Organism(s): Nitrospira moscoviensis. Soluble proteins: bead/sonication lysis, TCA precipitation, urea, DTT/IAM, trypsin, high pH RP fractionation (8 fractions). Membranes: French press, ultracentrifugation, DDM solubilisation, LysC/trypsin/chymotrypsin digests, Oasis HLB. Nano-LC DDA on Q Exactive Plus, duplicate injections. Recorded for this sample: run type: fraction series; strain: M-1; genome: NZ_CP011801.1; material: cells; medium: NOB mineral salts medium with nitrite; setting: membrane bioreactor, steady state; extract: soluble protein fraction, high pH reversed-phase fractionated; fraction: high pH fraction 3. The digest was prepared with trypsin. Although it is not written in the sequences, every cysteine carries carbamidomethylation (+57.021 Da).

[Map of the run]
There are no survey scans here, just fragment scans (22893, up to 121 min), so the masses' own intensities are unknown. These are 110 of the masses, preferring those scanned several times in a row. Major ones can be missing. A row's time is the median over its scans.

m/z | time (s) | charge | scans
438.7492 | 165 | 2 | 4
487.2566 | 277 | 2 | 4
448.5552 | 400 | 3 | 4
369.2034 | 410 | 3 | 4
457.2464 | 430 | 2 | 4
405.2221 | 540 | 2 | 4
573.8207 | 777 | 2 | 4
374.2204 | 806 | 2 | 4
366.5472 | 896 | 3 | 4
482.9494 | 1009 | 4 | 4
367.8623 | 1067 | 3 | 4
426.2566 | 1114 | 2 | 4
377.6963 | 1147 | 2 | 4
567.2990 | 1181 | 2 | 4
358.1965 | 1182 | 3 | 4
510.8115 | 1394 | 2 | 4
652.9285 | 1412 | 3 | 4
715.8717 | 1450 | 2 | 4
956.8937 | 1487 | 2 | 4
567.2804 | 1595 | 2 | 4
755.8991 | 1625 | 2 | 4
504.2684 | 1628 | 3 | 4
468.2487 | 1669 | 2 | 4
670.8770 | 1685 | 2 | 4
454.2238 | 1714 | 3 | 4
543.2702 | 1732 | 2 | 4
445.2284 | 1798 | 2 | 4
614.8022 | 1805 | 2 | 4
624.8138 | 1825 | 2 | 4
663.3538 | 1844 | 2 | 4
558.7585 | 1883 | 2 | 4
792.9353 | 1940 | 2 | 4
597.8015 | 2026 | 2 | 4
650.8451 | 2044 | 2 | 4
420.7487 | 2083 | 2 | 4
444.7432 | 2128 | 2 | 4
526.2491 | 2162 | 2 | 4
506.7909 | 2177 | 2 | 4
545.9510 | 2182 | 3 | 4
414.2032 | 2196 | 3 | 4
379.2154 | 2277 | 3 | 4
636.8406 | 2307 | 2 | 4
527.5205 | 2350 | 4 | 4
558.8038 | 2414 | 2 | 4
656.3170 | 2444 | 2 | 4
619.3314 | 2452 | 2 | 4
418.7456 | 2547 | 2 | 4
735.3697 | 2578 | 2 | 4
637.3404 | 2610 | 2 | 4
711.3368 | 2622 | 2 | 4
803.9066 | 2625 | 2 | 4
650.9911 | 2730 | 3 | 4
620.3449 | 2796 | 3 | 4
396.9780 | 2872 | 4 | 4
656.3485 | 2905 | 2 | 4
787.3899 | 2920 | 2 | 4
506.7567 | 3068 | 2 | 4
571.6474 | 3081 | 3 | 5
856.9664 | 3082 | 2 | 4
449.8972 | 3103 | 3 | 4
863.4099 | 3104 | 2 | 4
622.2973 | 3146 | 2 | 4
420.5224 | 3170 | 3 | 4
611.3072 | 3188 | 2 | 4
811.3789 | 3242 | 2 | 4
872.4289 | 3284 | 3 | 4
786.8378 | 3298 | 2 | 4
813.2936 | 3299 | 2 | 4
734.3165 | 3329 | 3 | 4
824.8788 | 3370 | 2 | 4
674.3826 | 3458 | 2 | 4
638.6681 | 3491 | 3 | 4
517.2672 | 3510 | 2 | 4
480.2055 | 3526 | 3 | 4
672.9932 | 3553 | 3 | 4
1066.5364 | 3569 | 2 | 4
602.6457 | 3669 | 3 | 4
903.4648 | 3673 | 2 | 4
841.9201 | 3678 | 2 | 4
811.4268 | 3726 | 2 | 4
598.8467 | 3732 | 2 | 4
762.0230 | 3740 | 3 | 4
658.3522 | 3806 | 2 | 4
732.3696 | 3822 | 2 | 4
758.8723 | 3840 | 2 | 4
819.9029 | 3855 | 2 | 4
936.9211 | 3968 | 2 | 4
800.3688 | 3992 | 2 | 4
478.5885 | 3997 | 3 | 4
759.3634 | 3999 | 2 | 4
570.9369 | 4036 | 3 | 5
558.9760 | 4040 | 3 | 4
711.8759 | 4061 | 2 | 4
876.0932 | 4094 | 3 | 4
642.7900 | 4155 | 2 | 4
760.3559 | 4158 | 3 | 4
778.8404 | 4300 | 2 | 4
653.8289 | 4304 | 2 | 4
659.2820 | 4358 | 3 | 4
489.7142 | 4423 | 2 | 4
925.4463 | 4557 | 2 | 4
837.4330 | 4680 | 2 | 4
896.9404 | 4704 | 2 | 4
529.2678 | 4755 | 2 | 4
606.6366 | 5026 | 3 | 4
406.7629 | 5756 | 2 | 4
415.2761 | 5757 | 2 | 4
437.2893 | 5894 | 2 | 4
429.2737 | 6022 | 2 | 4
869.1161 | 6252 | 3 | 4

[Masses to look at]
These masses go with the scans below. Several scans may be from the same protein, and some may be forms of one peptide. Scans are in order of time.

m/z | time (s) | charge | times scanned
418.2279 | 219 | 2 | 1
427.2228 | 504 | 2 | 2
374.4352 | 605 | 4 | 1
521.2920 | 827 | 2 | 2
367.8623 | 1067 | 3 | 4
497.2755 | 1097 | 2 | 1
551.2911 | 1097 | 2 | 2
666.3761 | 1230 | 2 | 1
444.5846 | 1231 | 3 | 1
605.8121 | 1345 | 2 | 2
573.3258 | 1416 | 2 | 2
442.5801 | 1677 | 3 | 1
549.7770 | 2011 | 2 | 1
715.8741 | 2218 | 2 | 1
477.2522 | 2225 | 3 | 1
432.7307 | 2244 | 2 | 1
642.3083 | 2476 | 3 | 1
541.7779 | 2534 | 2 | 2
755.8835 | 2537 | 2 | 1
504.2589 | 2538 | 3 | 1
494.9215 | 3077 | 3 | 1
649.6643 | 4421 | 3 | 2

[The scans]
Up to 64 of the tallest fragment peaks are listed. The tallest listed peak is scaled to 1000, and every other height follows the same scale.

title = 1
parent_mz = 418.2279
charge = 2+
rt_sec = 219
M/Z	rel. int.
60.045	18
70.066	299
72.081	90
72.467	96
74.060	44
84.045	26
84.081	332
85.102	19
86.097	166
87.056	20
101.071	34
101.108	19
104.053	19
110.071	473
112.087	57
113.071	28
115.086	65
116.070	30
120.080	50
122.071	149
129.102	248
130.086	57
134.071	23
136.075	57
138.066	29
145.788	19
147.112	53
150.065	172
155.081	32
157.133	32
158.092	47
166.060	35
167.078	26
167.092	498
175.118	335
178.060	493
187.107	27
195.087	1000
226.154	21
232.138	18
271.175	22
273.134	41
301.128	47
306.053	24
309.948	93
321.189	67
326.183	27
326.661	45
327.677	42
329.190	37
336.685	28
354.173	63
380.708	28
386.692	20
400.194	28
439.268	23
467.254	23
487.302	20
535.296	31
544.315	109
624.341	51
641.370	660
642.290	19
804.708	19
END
Interpreted peaks:
y1 +R: 175.118
y4 +AQI: 487.302
y5 +G: 544.315
y6 +P: 641.370
y6^2+: 321.189
b2 +GH: 195.087
y1-17: 158.092
y2-17: 271.175
y6-17: 624.341
a2: 167.092
int PG: 155.081
int PGAQ: 354.173
immonium P: 70.066
immonium Q-17: 84.045
immonium L/I: 86.097
immonium Q: 101.071
immonium H: 110.071
immonium R-17: 112.087
Possible sequences:
- GHPGAQIR (high)
From: Phosphomethylpyrimidine synthase (thiC, A0A0K2G9W3)

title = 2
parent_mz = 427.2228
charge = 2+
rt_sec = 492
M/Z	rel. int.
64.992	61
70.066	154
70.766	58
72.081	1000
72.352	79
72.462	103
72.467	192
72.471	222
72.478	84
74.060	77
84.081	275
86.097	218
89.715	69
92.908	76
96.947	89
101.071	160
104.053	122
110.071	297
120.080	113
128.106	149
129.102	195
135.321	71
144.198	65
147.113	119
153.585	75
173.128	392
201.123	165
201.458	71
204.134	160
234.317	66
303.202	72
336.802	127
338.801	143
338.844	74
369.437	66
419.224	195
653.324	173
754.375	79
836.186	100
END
Interpreted peaks:
y1 +K: 147.113
y4 +GSQ: 419.224
y6 +SF: 653.324
y7 +T: 754.375
b2 +VT: 201.123
y1-18: 129.102
a2: 173.128
immonium V: 72.081
immonium T: 74.060
immonium K-17: 84.081
immonium Q: 101.071
immonium F: 120.080
Possible sequences:
- VTSFGSQK (very high)
From: Acriflavin resistance protein acrB (acrB, A0A0K2G7X4)

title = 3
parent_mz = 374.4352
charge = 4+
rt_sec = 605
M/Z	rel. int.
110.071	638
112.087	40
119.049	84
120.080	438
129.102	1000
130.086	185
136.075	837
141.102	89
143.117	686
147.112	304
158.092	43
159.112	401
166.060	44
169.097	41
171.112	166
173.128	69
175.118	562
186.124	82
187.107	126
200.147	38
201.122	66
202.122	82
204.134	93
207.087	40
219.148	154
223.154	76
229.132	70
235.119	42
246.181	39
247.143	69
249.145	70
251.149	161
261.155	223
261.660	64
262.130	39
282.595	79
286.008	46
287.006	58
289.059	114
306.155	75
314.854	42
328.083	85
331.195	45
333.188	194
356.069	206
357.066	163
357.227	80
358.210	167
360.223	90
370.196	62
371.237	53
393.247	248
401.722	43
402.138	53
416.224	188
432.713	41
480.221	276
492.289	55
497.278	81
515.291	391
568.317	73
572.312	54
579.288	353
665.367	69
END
Interpreted peaks: none made
Possible sequences: no confident match

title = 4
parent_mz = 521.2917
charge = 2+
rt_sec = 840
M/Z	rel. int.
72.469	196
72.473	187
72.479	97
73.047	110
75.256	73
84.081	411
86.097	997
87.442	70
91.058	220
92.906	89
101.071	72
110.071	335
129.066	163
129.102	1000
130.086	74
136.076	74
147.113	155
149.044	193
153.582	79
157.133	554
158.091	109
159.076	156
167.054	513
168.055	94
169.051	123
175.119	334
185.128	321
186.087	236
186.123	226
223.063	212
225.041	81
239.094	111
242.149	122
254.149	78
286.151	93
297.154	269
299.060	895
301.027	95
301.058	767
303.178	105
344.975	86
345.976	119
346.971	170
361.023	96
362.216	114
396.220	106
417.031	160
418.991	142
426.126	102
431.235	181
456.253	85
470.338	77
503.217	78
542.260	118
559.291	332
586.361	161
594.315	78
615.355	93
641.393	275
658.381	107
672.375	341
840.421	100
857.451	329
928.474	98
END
Interpreted peaks:
y1 +R: 175.119
y2 +Q: 303.178
y3 +Q: 431.235
y4 +Q: 559.291
y5 +I: 672.375
y7 +GQ: 857.451
b2 +LA: 185.128
b3 +G: 242.149
y1-17: 158.091
y2-17: 286.151
y4-17: 542.260
y7-17: 840.421
b6-17: 594.315
a2: 157.133
immonium L/I: 86.097
immonium Q: 101.071
Possible sequences:
- LAGQIQQQR (very high)
From: Acriflavin resistance protein acrB (acrB, A0A0K2G7X4)

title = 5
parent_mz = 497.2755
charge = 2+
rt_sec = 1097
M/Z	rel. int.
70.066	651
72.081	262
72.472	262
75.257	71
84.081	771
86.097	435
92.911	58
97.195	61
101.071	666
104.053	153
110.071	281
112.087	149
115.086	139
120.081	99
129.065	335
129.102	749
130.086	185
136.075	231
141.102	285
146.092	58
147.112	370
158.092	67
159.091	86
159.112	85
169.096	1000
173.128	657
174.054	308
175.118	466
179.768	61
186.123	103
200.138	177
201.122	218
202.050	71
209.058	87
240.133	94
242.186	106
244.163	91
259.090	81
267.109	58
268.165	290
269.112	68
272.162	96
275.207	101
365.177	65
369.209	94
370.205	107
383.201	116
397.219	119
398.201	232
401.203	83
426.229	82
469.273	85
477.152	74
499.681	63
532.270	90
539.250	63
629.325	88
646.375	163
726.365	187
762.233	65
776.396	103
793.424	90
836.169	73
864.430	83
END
Interpreted peaks: none made
Possible sequences: no confident match

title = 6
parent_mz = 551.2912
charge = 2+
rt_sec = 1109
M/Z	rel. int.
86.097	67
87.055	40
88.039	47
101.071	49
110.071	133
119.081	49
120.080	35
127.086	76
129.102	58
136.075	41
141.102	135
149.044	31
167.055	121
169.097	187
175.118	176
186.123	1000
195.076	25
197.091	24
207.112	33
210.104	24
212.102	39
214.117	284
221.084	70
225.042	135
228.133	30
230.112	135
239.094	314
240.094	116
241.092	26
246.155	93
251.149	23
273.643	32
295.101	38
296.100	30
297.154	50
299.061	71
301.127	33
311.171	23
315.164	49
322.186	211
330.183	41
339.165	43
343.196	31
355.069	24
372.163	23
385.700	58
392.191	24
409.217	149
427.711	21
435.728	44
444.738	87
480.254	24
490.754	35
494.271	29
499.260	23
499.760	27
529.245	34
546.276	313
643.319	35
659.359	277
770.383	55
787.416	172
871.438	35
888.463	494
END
Interpreted peaks:
y1 +R: 175.118
y2 +A: 246.155
y3 +Y: 409.217
y4 +H: 546.276
y4^2+: 273.643
y5 +L: 659.359
y5^2+: 330.183
y6 +Q: 787.416
y7 +T: 888.463
y7^2+: 444.738
y8^2+ +V: 494.271
b2 +NV: 214.117
b3 +T: 315.164
y3-17: 392.191
y4-17: 529.245
y6-17: 770.383
y6-17^2+: 385.700
y7-17: 871.438
y7-18^2+: 435.728
b2-17: 197.091
b3-18: 297.154
a1: 87.055
a2: 186.123
int TQ-18: 212.102
int TQ: 230.112
int LH: 251.149
int HY: 301.127
int TQL: 343.196
int HYA: 372.163
int TQLH: 480.254
immonium L/I: 86.097
immonium Q: 101.071
immonium H: 110.071
immonium Y: 136.075
Possible sequences:
- NVTQLHYAR (very high)
From: Phosphomethylpyrimidine synthase (thiC, A0A0K2G9W3)

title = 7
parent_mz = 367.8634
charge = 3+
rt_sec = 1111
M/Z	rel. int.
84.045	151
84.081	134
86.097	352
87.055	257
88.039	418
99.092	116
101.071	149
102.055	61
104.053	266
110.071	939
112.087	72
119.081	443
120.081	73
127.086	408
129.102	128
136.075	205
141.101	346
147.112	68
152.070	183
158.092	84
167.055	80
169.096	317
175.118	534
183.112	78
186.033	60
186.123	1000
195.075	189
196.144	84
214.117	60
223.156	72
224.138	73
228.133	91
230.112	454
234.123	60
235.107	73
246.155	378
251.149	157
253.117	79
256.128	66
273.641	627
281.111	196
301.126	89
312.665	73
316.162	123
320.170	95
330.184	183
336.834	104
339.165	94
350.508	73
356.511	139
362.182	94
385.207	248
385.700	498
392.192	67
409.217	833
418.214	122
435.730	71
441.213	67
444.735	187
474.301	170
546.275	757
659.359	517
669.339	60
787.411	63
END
The same neutral mass as scan 6, at another charge and at about the same time. Recurring here: scan 6's y2, y3, y4, y4^2+, y5, y5^2+, y6 and y7^2+.
Interpreted peaks:
y1 +R: 175.118
y2 +A: 246.155
y3 +Y: 409.217
y4 +H: 546.275
y4^2+: 273.641
y5 +L: 659.359
y5^2+: 330.184
y6 +Q: 787.411
y7^2+ +T: 444.735
b2 +NV: 214.117
y1-17: 158.092
y3-17: 392.192
y6-17^2+: 385.700
y7-18^2+: 435.730
a1: 87.055
a2: 186.123
int LH-28: 223.156
int TQ: 230.112
int YA: 235.107
int LH: 251.149
int HY: 301.126
immonium Q-17: 84.045
immonium L/I: 86.097
immonium Q: 101.071
immonium H: 110.071
immonium R-17: 112.087
immonium Y: 136.075
Possible sequences:
- NVTQLHYAR (very high)
From: Phosphomethylpyrimidine synthase (thiC, A0A0K2G9W3)

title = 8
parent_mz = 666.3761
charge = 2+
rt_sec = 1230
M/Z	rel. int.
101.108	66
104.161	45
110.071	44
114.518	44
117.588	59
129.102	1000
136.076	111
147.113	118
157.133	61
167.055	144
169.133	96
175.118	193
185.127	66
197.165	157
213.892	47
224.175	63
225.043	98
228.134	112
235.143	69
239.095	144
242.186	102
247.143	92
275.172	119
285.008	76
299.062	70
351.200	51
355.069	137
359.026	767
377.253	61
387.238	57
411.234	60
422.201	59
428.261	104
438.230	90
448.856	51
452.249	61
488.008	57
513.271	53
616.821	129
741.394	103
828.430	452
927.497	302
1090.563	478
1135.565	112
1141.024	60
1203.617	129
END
Interpreted peaks:
y1 +R: 175.118
y4 +PGV: 428.261
y7 +GQQ: 741.394
y8 +S: 828.430
y9 +V: 927.497
y10 +Y: 1090.563
b2 +KI: 242.186
y4-17: 411.234
b2-18: 224.175
b3-18: 387.238
a1: 101.108
a3: 377.253
immonium Y: 136.076
Possible sequences:
- KIYVSGQQPGVR (high)
From: Phosphomethylpyrimidine synthase (thiC, A0A0K2G9W3)

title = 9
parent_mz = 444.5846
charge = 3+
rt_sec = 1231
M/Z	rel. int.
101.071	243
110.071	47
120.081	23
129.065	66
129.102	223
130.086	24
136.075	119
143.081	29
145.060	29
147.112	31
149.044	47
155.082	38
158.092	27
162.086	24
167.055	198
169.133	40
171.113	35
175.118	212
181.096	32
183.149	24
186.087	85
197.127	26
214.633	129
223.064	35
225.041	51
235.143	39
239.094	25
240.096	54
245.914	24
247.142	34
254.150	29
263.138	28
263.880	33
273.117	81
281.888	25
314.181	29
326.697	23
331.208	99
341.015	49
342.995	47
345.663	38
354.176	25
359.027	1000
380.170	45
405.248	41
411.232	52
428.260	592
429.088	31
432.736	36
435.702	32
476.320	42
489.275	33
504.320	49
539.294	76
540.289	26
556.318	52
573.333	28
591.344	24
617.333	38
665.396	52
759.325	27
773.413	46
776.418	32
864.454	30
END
Interpreted peaks:
y1 +R: 175.118
y3 +GV: 331.208
y4 +P: 428.260
y4^2+: 214.633
y5 +Q: 556.318
b3 +KIY: 405.248
b4 +V: 504.320
b5 +S: 591.344
y1-17: 158.092
y3-17: 314.181
y4-17: 411.232
y5-17: 539.294
b5-18: 573.333
a4: 476.320
int PGV: 254.150
int SGQ: 273.117
int QQP: 354.176
immonium Q: 101.071
immonium Y: 136.075
Possible sequences:
- KIYVSGQQPGVR (very high)
From: Phosphomethylpyrimidine synthase (thiC, A0A0K2G9W3)

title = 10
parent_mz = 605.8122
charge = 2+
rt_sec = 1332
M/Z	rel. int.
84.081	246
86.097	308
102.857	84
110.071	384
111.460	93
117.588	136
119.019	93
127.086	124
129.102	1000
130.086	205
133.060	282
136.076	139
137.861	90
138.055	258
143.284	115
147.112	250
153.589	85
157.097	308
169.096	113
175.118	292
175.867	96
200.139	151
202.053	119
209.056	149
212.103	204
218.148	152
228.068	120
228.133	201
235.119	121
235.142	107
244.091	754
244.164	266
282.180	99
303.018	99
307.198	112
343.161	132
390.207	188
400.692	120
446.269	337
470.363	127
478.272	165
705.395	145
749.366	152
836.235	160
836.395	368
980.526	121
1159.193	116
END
Interpreted peaks:
y1 +K: 147.112
y2 +P: 244.164
y4 +PH: 478.272
y6 +LN: 705.395
b2 +DQ: 244.091
b3 +V: 343.161
y1-18: 129.102
y1-17: 130.086
immonium K-17: 84.081
immonium L/I: 86.097
immonium H: 110.071
immonium Y: 136.076
Possible sequences:
- DQVYLNPHPK (very high)
From: DUF1722 domain-containing protein (NITMOv2_0145, A0A0K2G6M9)

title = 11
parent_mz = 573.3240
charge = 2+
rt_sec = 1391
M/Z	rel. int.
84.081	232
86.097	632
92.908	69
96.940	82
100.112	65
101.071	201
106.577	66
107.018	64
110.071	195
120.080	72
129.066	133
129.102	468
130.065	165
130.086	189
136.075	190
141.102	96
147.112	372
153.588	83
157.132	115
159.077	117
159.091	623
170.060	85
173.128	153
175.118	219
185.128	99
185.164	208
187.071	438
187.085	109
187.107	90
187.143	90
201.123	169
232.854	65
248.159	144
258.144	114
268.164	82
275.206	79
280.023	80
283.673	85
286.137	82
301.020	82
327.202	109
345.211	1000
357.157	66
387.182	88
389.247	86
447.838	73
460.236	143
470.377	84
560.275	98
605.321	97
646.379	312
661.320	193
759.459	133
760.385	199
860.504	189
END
Interpreted peaks:
y1 +K: 147.112
y2 +K: 275.206
y3 +N: 389.247
y6 +SGI: 646.379
y7 +I: 759.459
y8 +T: 860.504
b2 +DA: 187.071
b3 +V: 286.137
b4 +T: 387.182
y1-18: 129.102
y1-17: 130.086
a2: 159.077
a3: 258.144
immonium K-17: 84.081
immonium L/I: 86.097
Possible sequences:
- DAVTISGINKK (high)
From: Uncharacterized protein (NITMOv2_1731, A0A0K2GB05)

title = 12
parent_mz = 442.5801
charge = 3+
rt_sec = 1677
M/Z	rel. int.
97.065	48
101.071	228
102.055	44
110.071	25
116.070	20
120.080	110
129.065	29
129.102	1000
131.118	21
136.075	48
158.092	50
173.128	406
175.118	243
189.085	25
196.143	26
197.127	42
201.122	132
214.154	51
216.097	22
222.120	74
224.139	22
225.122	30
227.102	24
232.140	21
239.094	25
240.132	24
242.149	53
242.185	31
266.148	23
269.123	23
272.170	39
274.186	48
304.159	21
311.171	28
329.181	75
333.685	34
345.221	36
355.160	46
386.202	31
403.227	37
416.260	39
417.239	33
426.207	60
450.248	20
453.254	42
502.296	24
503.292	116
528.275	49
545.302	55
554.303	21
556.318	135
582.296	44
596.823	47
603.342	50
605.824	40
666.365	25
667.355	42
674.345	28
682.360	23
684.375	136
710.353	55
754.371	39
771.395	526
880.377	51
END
Interpreted peaks:
y1 +R: 175.118
y2 +G: 232.140
y3 +L: 345.221
y4 +A: 416.260
y5 +S: 503.292
b5: 453.254
b6 +E: 582.296
b7 +Q: 710.353
y1-17: 158.092
y11-17^2+: 528.275
a6: 554.303
a7: 682.360
immonium Q: 101.071
immonium E: 102.055
Possible sequences:
- RPAAGEQLSALGR (high)
From: Signal recognition particle protein (ffh, A0A0K2GG99)

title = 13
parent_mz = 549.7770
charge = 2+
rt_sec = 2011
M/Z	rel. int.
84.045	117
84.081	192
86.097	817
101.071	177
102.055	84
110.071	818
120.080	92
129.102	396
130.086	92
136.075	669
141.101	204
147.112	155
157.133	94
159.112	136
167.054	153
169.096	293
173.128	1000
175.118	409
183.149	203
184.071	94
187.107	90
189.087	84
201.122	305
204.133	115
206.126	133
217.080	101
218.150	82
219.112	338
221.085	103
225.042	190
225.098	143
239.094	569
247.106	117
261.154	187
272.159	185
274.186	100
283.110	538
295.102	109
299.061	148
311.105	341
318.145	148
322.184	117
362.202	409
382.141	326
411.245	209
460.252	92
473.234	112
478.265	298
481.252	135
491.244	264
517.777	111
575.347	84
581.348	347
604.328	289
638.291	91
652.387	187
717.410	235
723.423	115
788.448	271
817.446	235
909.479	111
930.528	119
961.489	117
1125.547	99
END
Interpreted peaks:
y1 +K: 147.112
y2 +G: 204.133
y3 +G: 261.154
y4 +T: 362.202
y5 +E: 491.244
y6 +I: 604.328
y7 +I: 717.410
y8 +A: 788.448
b2 +M(ox)Y: 311.105
b3 +A: 382.141
y1-18: 129.102
y1-17: 130.086
y2-17: 187.107
y5-18: 473.234
b2-64: 247.106
b3-64: 318.145
a2: 283.110
precursor-64^2+: 517.777
immonium E-18: 84.045
immonium K-17: 84.081
immonium L/I: 86.097
immonium E: 102.055
immonium Y: 136.075
Possible sequences:
- M(ox)YAIIETGGK (very high)
From: Large ribosomal subunit protein bL21 (rplU, A0A0K2G982)
Likely co-fragmented peptide: TVAIHSEADAAGLHVR, 3+, precursor 549.62. Ions: y1 175.118, b2 201.122, b3 272.159, y2 274.186, y3 411.245, y5 581.348, y6 652.387, y7 723.423

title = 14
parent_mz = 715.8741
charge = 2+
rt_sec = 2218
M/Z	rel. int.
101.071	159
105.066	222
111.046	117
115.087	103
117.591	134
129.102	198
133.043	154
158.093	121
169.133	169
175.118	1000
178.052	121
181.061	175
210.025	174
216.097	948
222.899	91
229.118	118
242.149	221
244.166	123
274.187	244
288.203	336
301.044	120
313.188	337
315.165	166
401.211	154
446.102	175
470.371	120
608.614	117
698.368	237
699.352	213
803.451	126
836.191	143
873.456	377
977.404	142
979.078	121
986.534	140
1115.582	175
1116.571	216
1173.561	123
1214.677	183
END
Interpreted peaks:
y2 +PK: 244.166
y7: 873.456
y8 +I: 986.534
y9 +E: 1115.582
b2 +SQ: 216.097
b3 +V: 315.165
y1-18: 129.102
immonium Q: 101.071
Possible sequences:
- SQVEIMNEVRPK at M+1 (high)
From: Acriflavin resistance protein acrB (acrB, A0A0K2G7X4)

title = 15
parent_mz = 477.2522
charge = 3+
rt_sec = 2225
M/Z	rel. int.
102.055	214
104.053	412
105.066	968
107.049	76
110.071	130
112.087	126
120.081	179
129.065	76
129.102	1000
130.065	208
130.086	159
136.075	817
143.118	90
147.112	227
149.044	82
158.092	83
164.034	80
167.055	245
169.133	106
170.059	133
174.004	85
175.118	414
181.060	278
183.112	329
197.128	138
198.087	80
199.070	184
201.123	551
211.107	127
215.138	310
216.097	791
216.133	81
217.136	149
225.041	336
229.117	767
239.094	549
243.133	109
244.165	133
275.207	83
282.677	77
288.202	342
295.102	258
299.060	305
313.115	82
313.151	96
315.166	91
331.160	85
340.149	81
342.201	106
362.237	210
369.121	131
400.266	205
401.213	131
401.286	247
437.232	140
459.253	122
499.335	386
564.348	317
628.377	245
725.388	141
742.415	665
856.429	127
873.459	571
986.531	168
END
Interpreted peaks:
y1 +K: 147.112
y2 +P: 244.165
y3 +R: 400.266
y4 +V: 499.335
y5 +E: 628.377
y6 +N: 742.415
y7 +M: 873.459
y7^2+: 437.232
b2 +SQ: 216.097
b3 +V: 315.166
y1-18: 129.102
y1-17: 130.086
y6-17: 725.388
y7-17: 856.429
b2-18: 198.087
b2-17: 199.070
int VEI: 342.201
immonium E: 102.055
immonium M: 104.053
immonium R-17: 112.087
Possible sequences:
- SQVEIMNEVRPK (very high)
From: Acriflavin resistance protein acrB (acrB, A0A0K2G7X4)

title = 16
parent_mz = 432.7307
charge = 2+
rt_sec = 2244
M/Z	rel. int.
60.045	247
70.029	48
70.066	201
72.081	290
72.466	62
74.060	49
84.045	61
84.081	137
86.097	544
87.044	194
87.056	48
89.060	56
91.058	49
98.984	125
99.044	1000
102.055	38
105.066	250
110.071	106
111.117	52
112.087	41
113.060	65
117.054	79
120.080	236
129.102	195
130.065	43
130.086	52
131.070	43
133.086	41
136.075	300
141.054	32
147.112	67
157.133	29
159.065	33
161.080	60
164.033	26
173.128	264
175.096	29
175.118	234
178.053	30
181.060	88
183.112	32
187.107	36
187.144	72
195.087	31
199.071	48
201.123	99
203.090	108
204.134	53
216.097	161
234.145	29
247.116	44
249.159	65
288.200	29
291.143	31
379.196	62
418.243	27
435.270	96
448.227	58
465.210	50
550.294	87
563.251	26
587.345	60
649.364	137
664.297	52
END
Interpreted peaks:
y1 +R: 175.118
y2 +L: 288.200
y3 +F: 435.270
y4 +D: 550.294
y5 +V: 649.364
b2 +SQ: 216.097
y3-17: 418.243
b2-17: 199.071
a1: 60.045
immonium V: 72.081
immonium Q-17: 84.045
immonium L/I: 86.097
immonium R-17: 112.087
immonium F: 120.080
Possible sequences:
- SQVDFLR (very high)
From: Acetoacetate metabolism regulatory protein AtoC (atoC, A0A0K2GGS6)

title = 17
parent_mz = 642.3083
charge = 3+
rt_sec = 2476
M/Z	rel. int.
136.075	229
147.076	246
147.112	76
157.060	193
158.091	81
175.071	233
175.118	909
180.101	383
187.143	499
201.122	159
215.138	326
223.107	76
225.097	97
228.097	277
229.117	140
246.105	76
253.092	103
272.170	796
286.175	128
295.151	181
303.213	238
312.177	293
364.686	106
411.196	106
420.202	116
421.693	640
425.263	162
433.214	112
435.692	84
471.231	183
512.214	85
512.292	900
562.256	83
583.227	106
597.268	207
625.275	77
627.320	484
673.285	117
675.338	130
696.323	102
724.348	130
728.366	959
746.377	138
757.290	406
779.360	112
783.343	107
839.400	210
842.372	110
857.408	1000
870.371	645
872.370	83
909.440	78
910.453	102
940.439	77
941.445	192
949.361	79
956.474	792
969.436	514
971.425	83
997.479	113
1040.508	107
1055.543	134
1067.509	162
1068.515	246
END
Interpreted peaks:
y1 +R: 175.118
y2 +H: 312.177
y3 +I: 425.263
y4 +S: 512.292
y5 +D: 627.320
y6 +T: 728.366
y6^2+: 364.686
y7 +E: 857.408
y8 +V: 956.474
y9 +V: 1055.543
b2 +SS: 175.071
b3 +A: 246.105
b6 +VDH: 597.268
b7 +C: 757.290
b8 +L: 870.371
b8^2+: 435.692
b9 +V: 969.436
b10 +V: 1068.515
y1-17: 158.091
y2-17: 295.151
y7-18: 839.400
y7-18^2+: 420.202
y12-18^2+: 724.348
b2-18: 157.060
b3-18: 228.097
a2: 147.076
a9: 941.445
a10: 1040.508
int SI: 201.122
int DH-28: 225.097
int VE: 229.117
int DH: 253.092
Possible sequences:
- SSAVDHCLVVETDSIHR (very high)
From: Phosphoheptose isomerase (gmhA, A0A088ND31)

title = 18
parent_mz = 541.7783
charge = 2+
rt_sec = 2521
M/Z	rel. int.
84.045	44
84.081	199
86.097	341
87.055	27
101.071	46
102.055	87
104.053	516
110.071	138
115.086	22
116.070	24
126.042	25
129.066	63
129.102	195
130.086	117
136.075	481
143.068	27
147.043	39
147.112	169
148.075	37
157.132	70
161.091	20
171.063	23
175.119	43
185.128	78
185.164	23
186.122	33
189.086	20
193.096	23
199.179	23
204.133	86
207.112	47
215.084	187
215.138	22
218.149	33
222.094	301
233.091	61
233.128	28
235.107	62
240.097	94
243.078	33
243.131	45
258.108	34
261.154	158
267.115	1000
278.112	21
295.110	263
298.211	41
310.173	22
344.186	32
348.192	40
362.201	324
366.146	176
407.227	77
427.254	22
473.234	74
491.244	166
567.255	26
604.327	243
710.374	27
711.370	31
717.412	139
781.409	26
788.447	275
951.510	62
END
Relative to scan 13, this peptide measures about 16.00 Da lighter. Shared peaks include that scan's y1, y2, y3, y4, y5, y6, y7 and y8. Moved by the same mass: scan 13's b2 to 295.110, b3 to 366.146.
Interpreted peaks:
y1 +K: 147.112
y2 +G: 204.133
y3 +G: 261.154
y4 +T: 362.201
y5 +E: 491.244
y6 +I: 604.327
y7 +I: 717.412
y8 +A: 788.447
y9 +Y: 951.510
b2 +MY: 295.110
b3 +A: 366.146
y1-18: 129.102
y1-17: 130.086
y2-18: 186.122
y5-18: 473.234
a2: 267.115
int AI-28: 157.132
int AI: 185.128
int YA-28: 207.112
int IE-28: 215.138
int YA: 235.107
int IE: 243.131
int AII: 298.211
int YAI: 348.192
int AIIE: 427.254
immonium E-18: 84.045
immonium K-17: 84.081
immonium L/I: 86.097
immonium E: 102.055
immonium M: 104.053
immonium Y: 136.075
Possible sequences:
- MYAIIETGGK (very high)
From: Large ribosomal subunit protein bL21 (rplU, A0A0K2G982)

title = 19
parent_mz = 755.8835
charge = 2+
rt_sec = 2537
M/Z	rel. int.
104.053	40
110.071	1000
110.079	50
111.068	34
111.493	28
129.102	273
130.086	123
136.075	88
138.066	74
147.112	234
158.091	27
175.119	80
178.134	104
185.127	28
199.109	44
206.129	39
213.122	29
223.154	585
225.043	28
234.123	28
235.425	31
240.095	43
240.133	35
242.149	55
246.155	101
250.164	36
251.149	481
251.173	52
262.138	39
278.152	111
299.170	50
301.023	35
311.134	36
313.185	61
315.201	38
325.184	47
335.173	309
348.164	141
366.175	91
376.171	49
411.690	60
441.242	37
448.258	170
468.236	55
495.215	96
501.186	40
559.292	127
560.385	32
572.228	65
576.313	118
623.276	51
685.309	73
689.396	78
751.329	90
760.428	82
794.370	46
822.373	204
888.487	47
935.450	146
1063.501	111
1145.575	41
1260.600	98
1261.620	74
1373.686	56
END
Interpreted peaks:
y1 +K: 147.112
y2 +M: 278.152
y3 +G: 335.173
y4 +I: 448.258
y5 +Q: 576.313
y6 +I: 689.396
y7 +A: 760.428
y8 +Q: 888.487
y10 +EQ: 1145.575
y11 +D: 1260.600
y12 +L: 1373.686
b2 +HL: 251.149
b3 +D: 366.175
b4 +E: 495.215
b5 +Q: 623.276
b6 +Q: 751.329
b6^2+: 376.171
b7 +A: 822.373
b7^2+: 411.690
b8 +I: 935.450
b8^2+: 468.236
b9 +Q: 1063.501
y1-18: 129.102
y1-17: 130.086
y5-17: 559.292
b3-18: 348.164
a2: 223.154
a7: 794.370
int AI: 185.127
int IQ: 242.149
int QIG: 299.170
int QAI: 313.185
int QQAI: 441.242
immonium M: 104.053
immonium H: 110.071
Possible sequences:
- HLDEQQAIQIGMK (very high)
From: Phosphomethylpyrimidine synthase (thiC, A0A0K2G9W3)

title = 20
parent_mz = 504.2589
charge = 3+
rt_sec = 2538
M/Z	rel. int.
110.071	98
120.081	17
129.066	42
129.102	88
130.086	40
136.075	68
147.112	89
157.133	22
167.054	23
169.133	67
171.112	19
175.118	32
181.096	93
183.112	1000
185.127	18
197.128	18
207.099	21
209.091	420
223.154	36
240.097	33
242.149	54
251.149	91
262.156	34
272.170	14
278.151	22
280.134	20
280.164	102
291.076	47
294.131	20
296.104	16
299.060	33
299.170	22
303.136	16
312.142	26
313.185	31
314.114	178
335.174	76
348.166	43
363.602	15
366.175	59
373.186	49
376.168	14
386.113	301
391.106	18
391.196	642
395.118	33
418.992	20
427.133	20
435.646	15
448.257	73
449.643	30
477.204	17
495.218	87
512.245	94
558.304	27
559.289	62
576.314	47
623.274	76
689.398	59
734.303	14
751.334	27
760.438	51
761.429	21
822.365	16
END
The same neutral mass as scan 19, at another charge and at about the same time. Recurring here: that scan's b7, y1, y2, y3, y4, y5, y6 and y7.
Interpreted peaks:
y1 +K: 147.112
y2 +M: 278.151
y3 +G: 335.174
y4 +I: 448.257
y5 +Q: 576.314
y6 +I: 689.398
y7 +A: 760.438
b2 +HL: 251.149
b3 +D: 366.175
b4 +E: 495.218
b5 +Q: 623.274
b5^2+: 312.142
b6 +Q: 751.334
b6^2+: 376.168
b7 +A: 822.365
y1-18: 129.102
y1-17: 130.086
y5-17: 559.289
b3-18: 348.166
b4-18: 477.204
b5-18^2+: 303.136
b6-17: 734.303
a2: 223.154
int QIG: 299.170
int QAI: 313.185
immonium H: 110.071
Possible sequences:
- HLDEQQAIQIGMK (very high)
From: Phosphomethylpyrimidine synthase (thiC, A0A0K2G9W3)

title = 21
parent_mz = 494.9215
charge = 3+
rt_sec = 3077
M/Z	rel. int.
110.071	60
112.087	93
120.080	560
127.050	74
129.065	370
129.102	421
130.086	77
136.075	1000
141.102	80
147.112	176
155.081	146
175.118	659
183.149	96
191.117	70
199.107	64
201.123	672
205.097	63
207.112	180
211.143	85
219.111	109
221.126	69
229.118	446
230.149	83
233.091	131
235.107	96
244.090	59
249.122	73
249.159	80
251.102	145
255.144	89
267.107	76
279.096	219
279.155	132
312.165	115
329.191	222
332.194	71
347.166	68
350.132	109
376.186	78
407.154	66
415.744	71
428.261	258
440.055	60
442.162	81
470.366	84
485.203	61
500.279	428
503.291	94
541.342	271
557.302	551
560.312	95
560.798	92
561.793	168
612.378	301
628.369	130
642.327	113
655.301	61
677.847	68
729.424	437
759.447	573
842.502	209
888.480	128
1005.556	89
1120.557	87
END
Interpreted peaks:
y1 +R: 175.118
y4 +PID: 500.279
y5 +K: 628.369
y6 +T: 729.424
y7 +L: 842.502
y8 +Y: 1005.556
y8^2+: 503.291
y9^2+ +D: 560.798
y10^2+ +Y: 642.327
y11^2+ +A: 677.847
b2 +AG: 129.065
int AYD: 350.132
int GAYD: 407.154
immonium R-17: 112.087
immonium Y: 136.075
Possible sequences:
- AGAYDYLTKPIDR (very high)
From: Acetoacetate metabolism regulatory protein AtoC (atoC, A0A0K2GGS6)

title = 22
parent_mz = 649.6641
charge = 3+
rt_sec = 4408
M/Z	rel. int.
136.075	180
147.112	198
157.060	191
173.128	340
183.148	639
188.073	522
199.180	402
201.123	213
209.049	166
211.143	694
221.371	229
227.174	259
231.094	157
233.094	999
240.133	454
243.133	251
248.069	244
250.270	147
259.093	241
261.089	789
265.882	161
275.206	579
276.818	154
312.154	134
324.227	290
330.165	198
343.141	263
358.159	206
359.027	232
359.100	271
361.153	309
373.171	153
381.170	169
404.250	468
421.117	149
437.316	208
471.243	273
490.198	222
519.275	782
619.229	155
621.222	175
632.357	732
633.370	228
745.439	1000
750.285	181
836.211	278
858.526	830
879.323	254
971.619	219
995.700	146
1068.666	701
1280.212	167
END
Interpreted peaks: none made
Possible sequences: none found

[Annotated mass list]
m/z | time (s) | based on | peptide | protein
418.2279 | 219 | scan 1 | GHPGAQIR | thiC
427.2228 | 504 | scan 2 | VTSFGSQK | acrB
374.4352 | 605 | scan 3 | unlabelled | -
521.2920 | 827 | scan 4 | LAGQIQQQR | acrB
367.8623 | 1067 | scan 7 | NVTQLHYAR | thiC
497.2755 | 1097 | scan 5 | unlabelled | -
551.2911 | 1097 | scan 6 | NVTQLHYAR | thiC
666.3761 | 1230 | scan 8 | KIYVSGQQPGVR | thiC
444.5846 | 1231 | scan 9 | KIYVSGQQPGVR | thiC
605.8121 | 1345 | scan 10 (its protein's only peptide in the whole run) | DQVYLNPHPK | DUF1722 domain-containing protein (A0A0K2G6M9) (rests on one peptide)
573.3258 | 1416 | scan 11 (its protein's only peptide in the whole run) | DAVTISGINKK | Uncharacterized protein (A0A0K2GB05) (rests on one peptide)
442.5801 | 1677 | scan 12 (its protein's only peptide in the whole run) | RPAAGEQLSALGR | ffh (rests on one peptide)
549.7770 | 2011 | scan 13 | M(ox)YAIIETGGK | rplU
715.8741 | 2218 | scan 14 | SQVEIMNEVRPK at M+1 | acrB
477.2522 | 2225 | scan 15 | SQVEIMNEVRPK | acrB
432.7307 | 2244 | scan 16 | SQVDFLR | atoC
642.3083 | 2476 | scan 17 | SSAVDHCLVVETDSIHR | gmhA
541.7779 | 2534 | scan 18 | MYAIIETGGK | rplU
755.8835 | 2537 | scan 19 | HLDEQQAIQIGMK | thiC
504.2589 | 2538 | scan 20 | HLDEQQAIQIGMK | thiC
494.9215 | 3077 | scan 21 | AGAYDYLTKPIDR | atoC
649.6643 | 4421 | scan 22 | unlabelled | -

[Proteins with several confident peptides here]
- Scans 1, 6, 7, 8, 9, 19 and 20: 4 peptides of Phosphomethylpyrimidine synthase (thiC, A0A0K2G9W3). These scans cover residues 32-43, 142-150, 532-539 and 608-620 of its 635 residues.
- Scans 2, 4, 14 and 15: 3 peptides of Acriflavin resistance protein acrB (acrB, A0A0K2G7X4). These scans cover residues 643-654, 675-682 and 865-873 of its 1062 residues.
- Scans 16 and 21: 2 peptides of Acetoacetate metabolism regulatory protein AtoC (atoC, A0A0K2GGS6). These scans cover residues 97-109 and 253-259 of its 452 residues.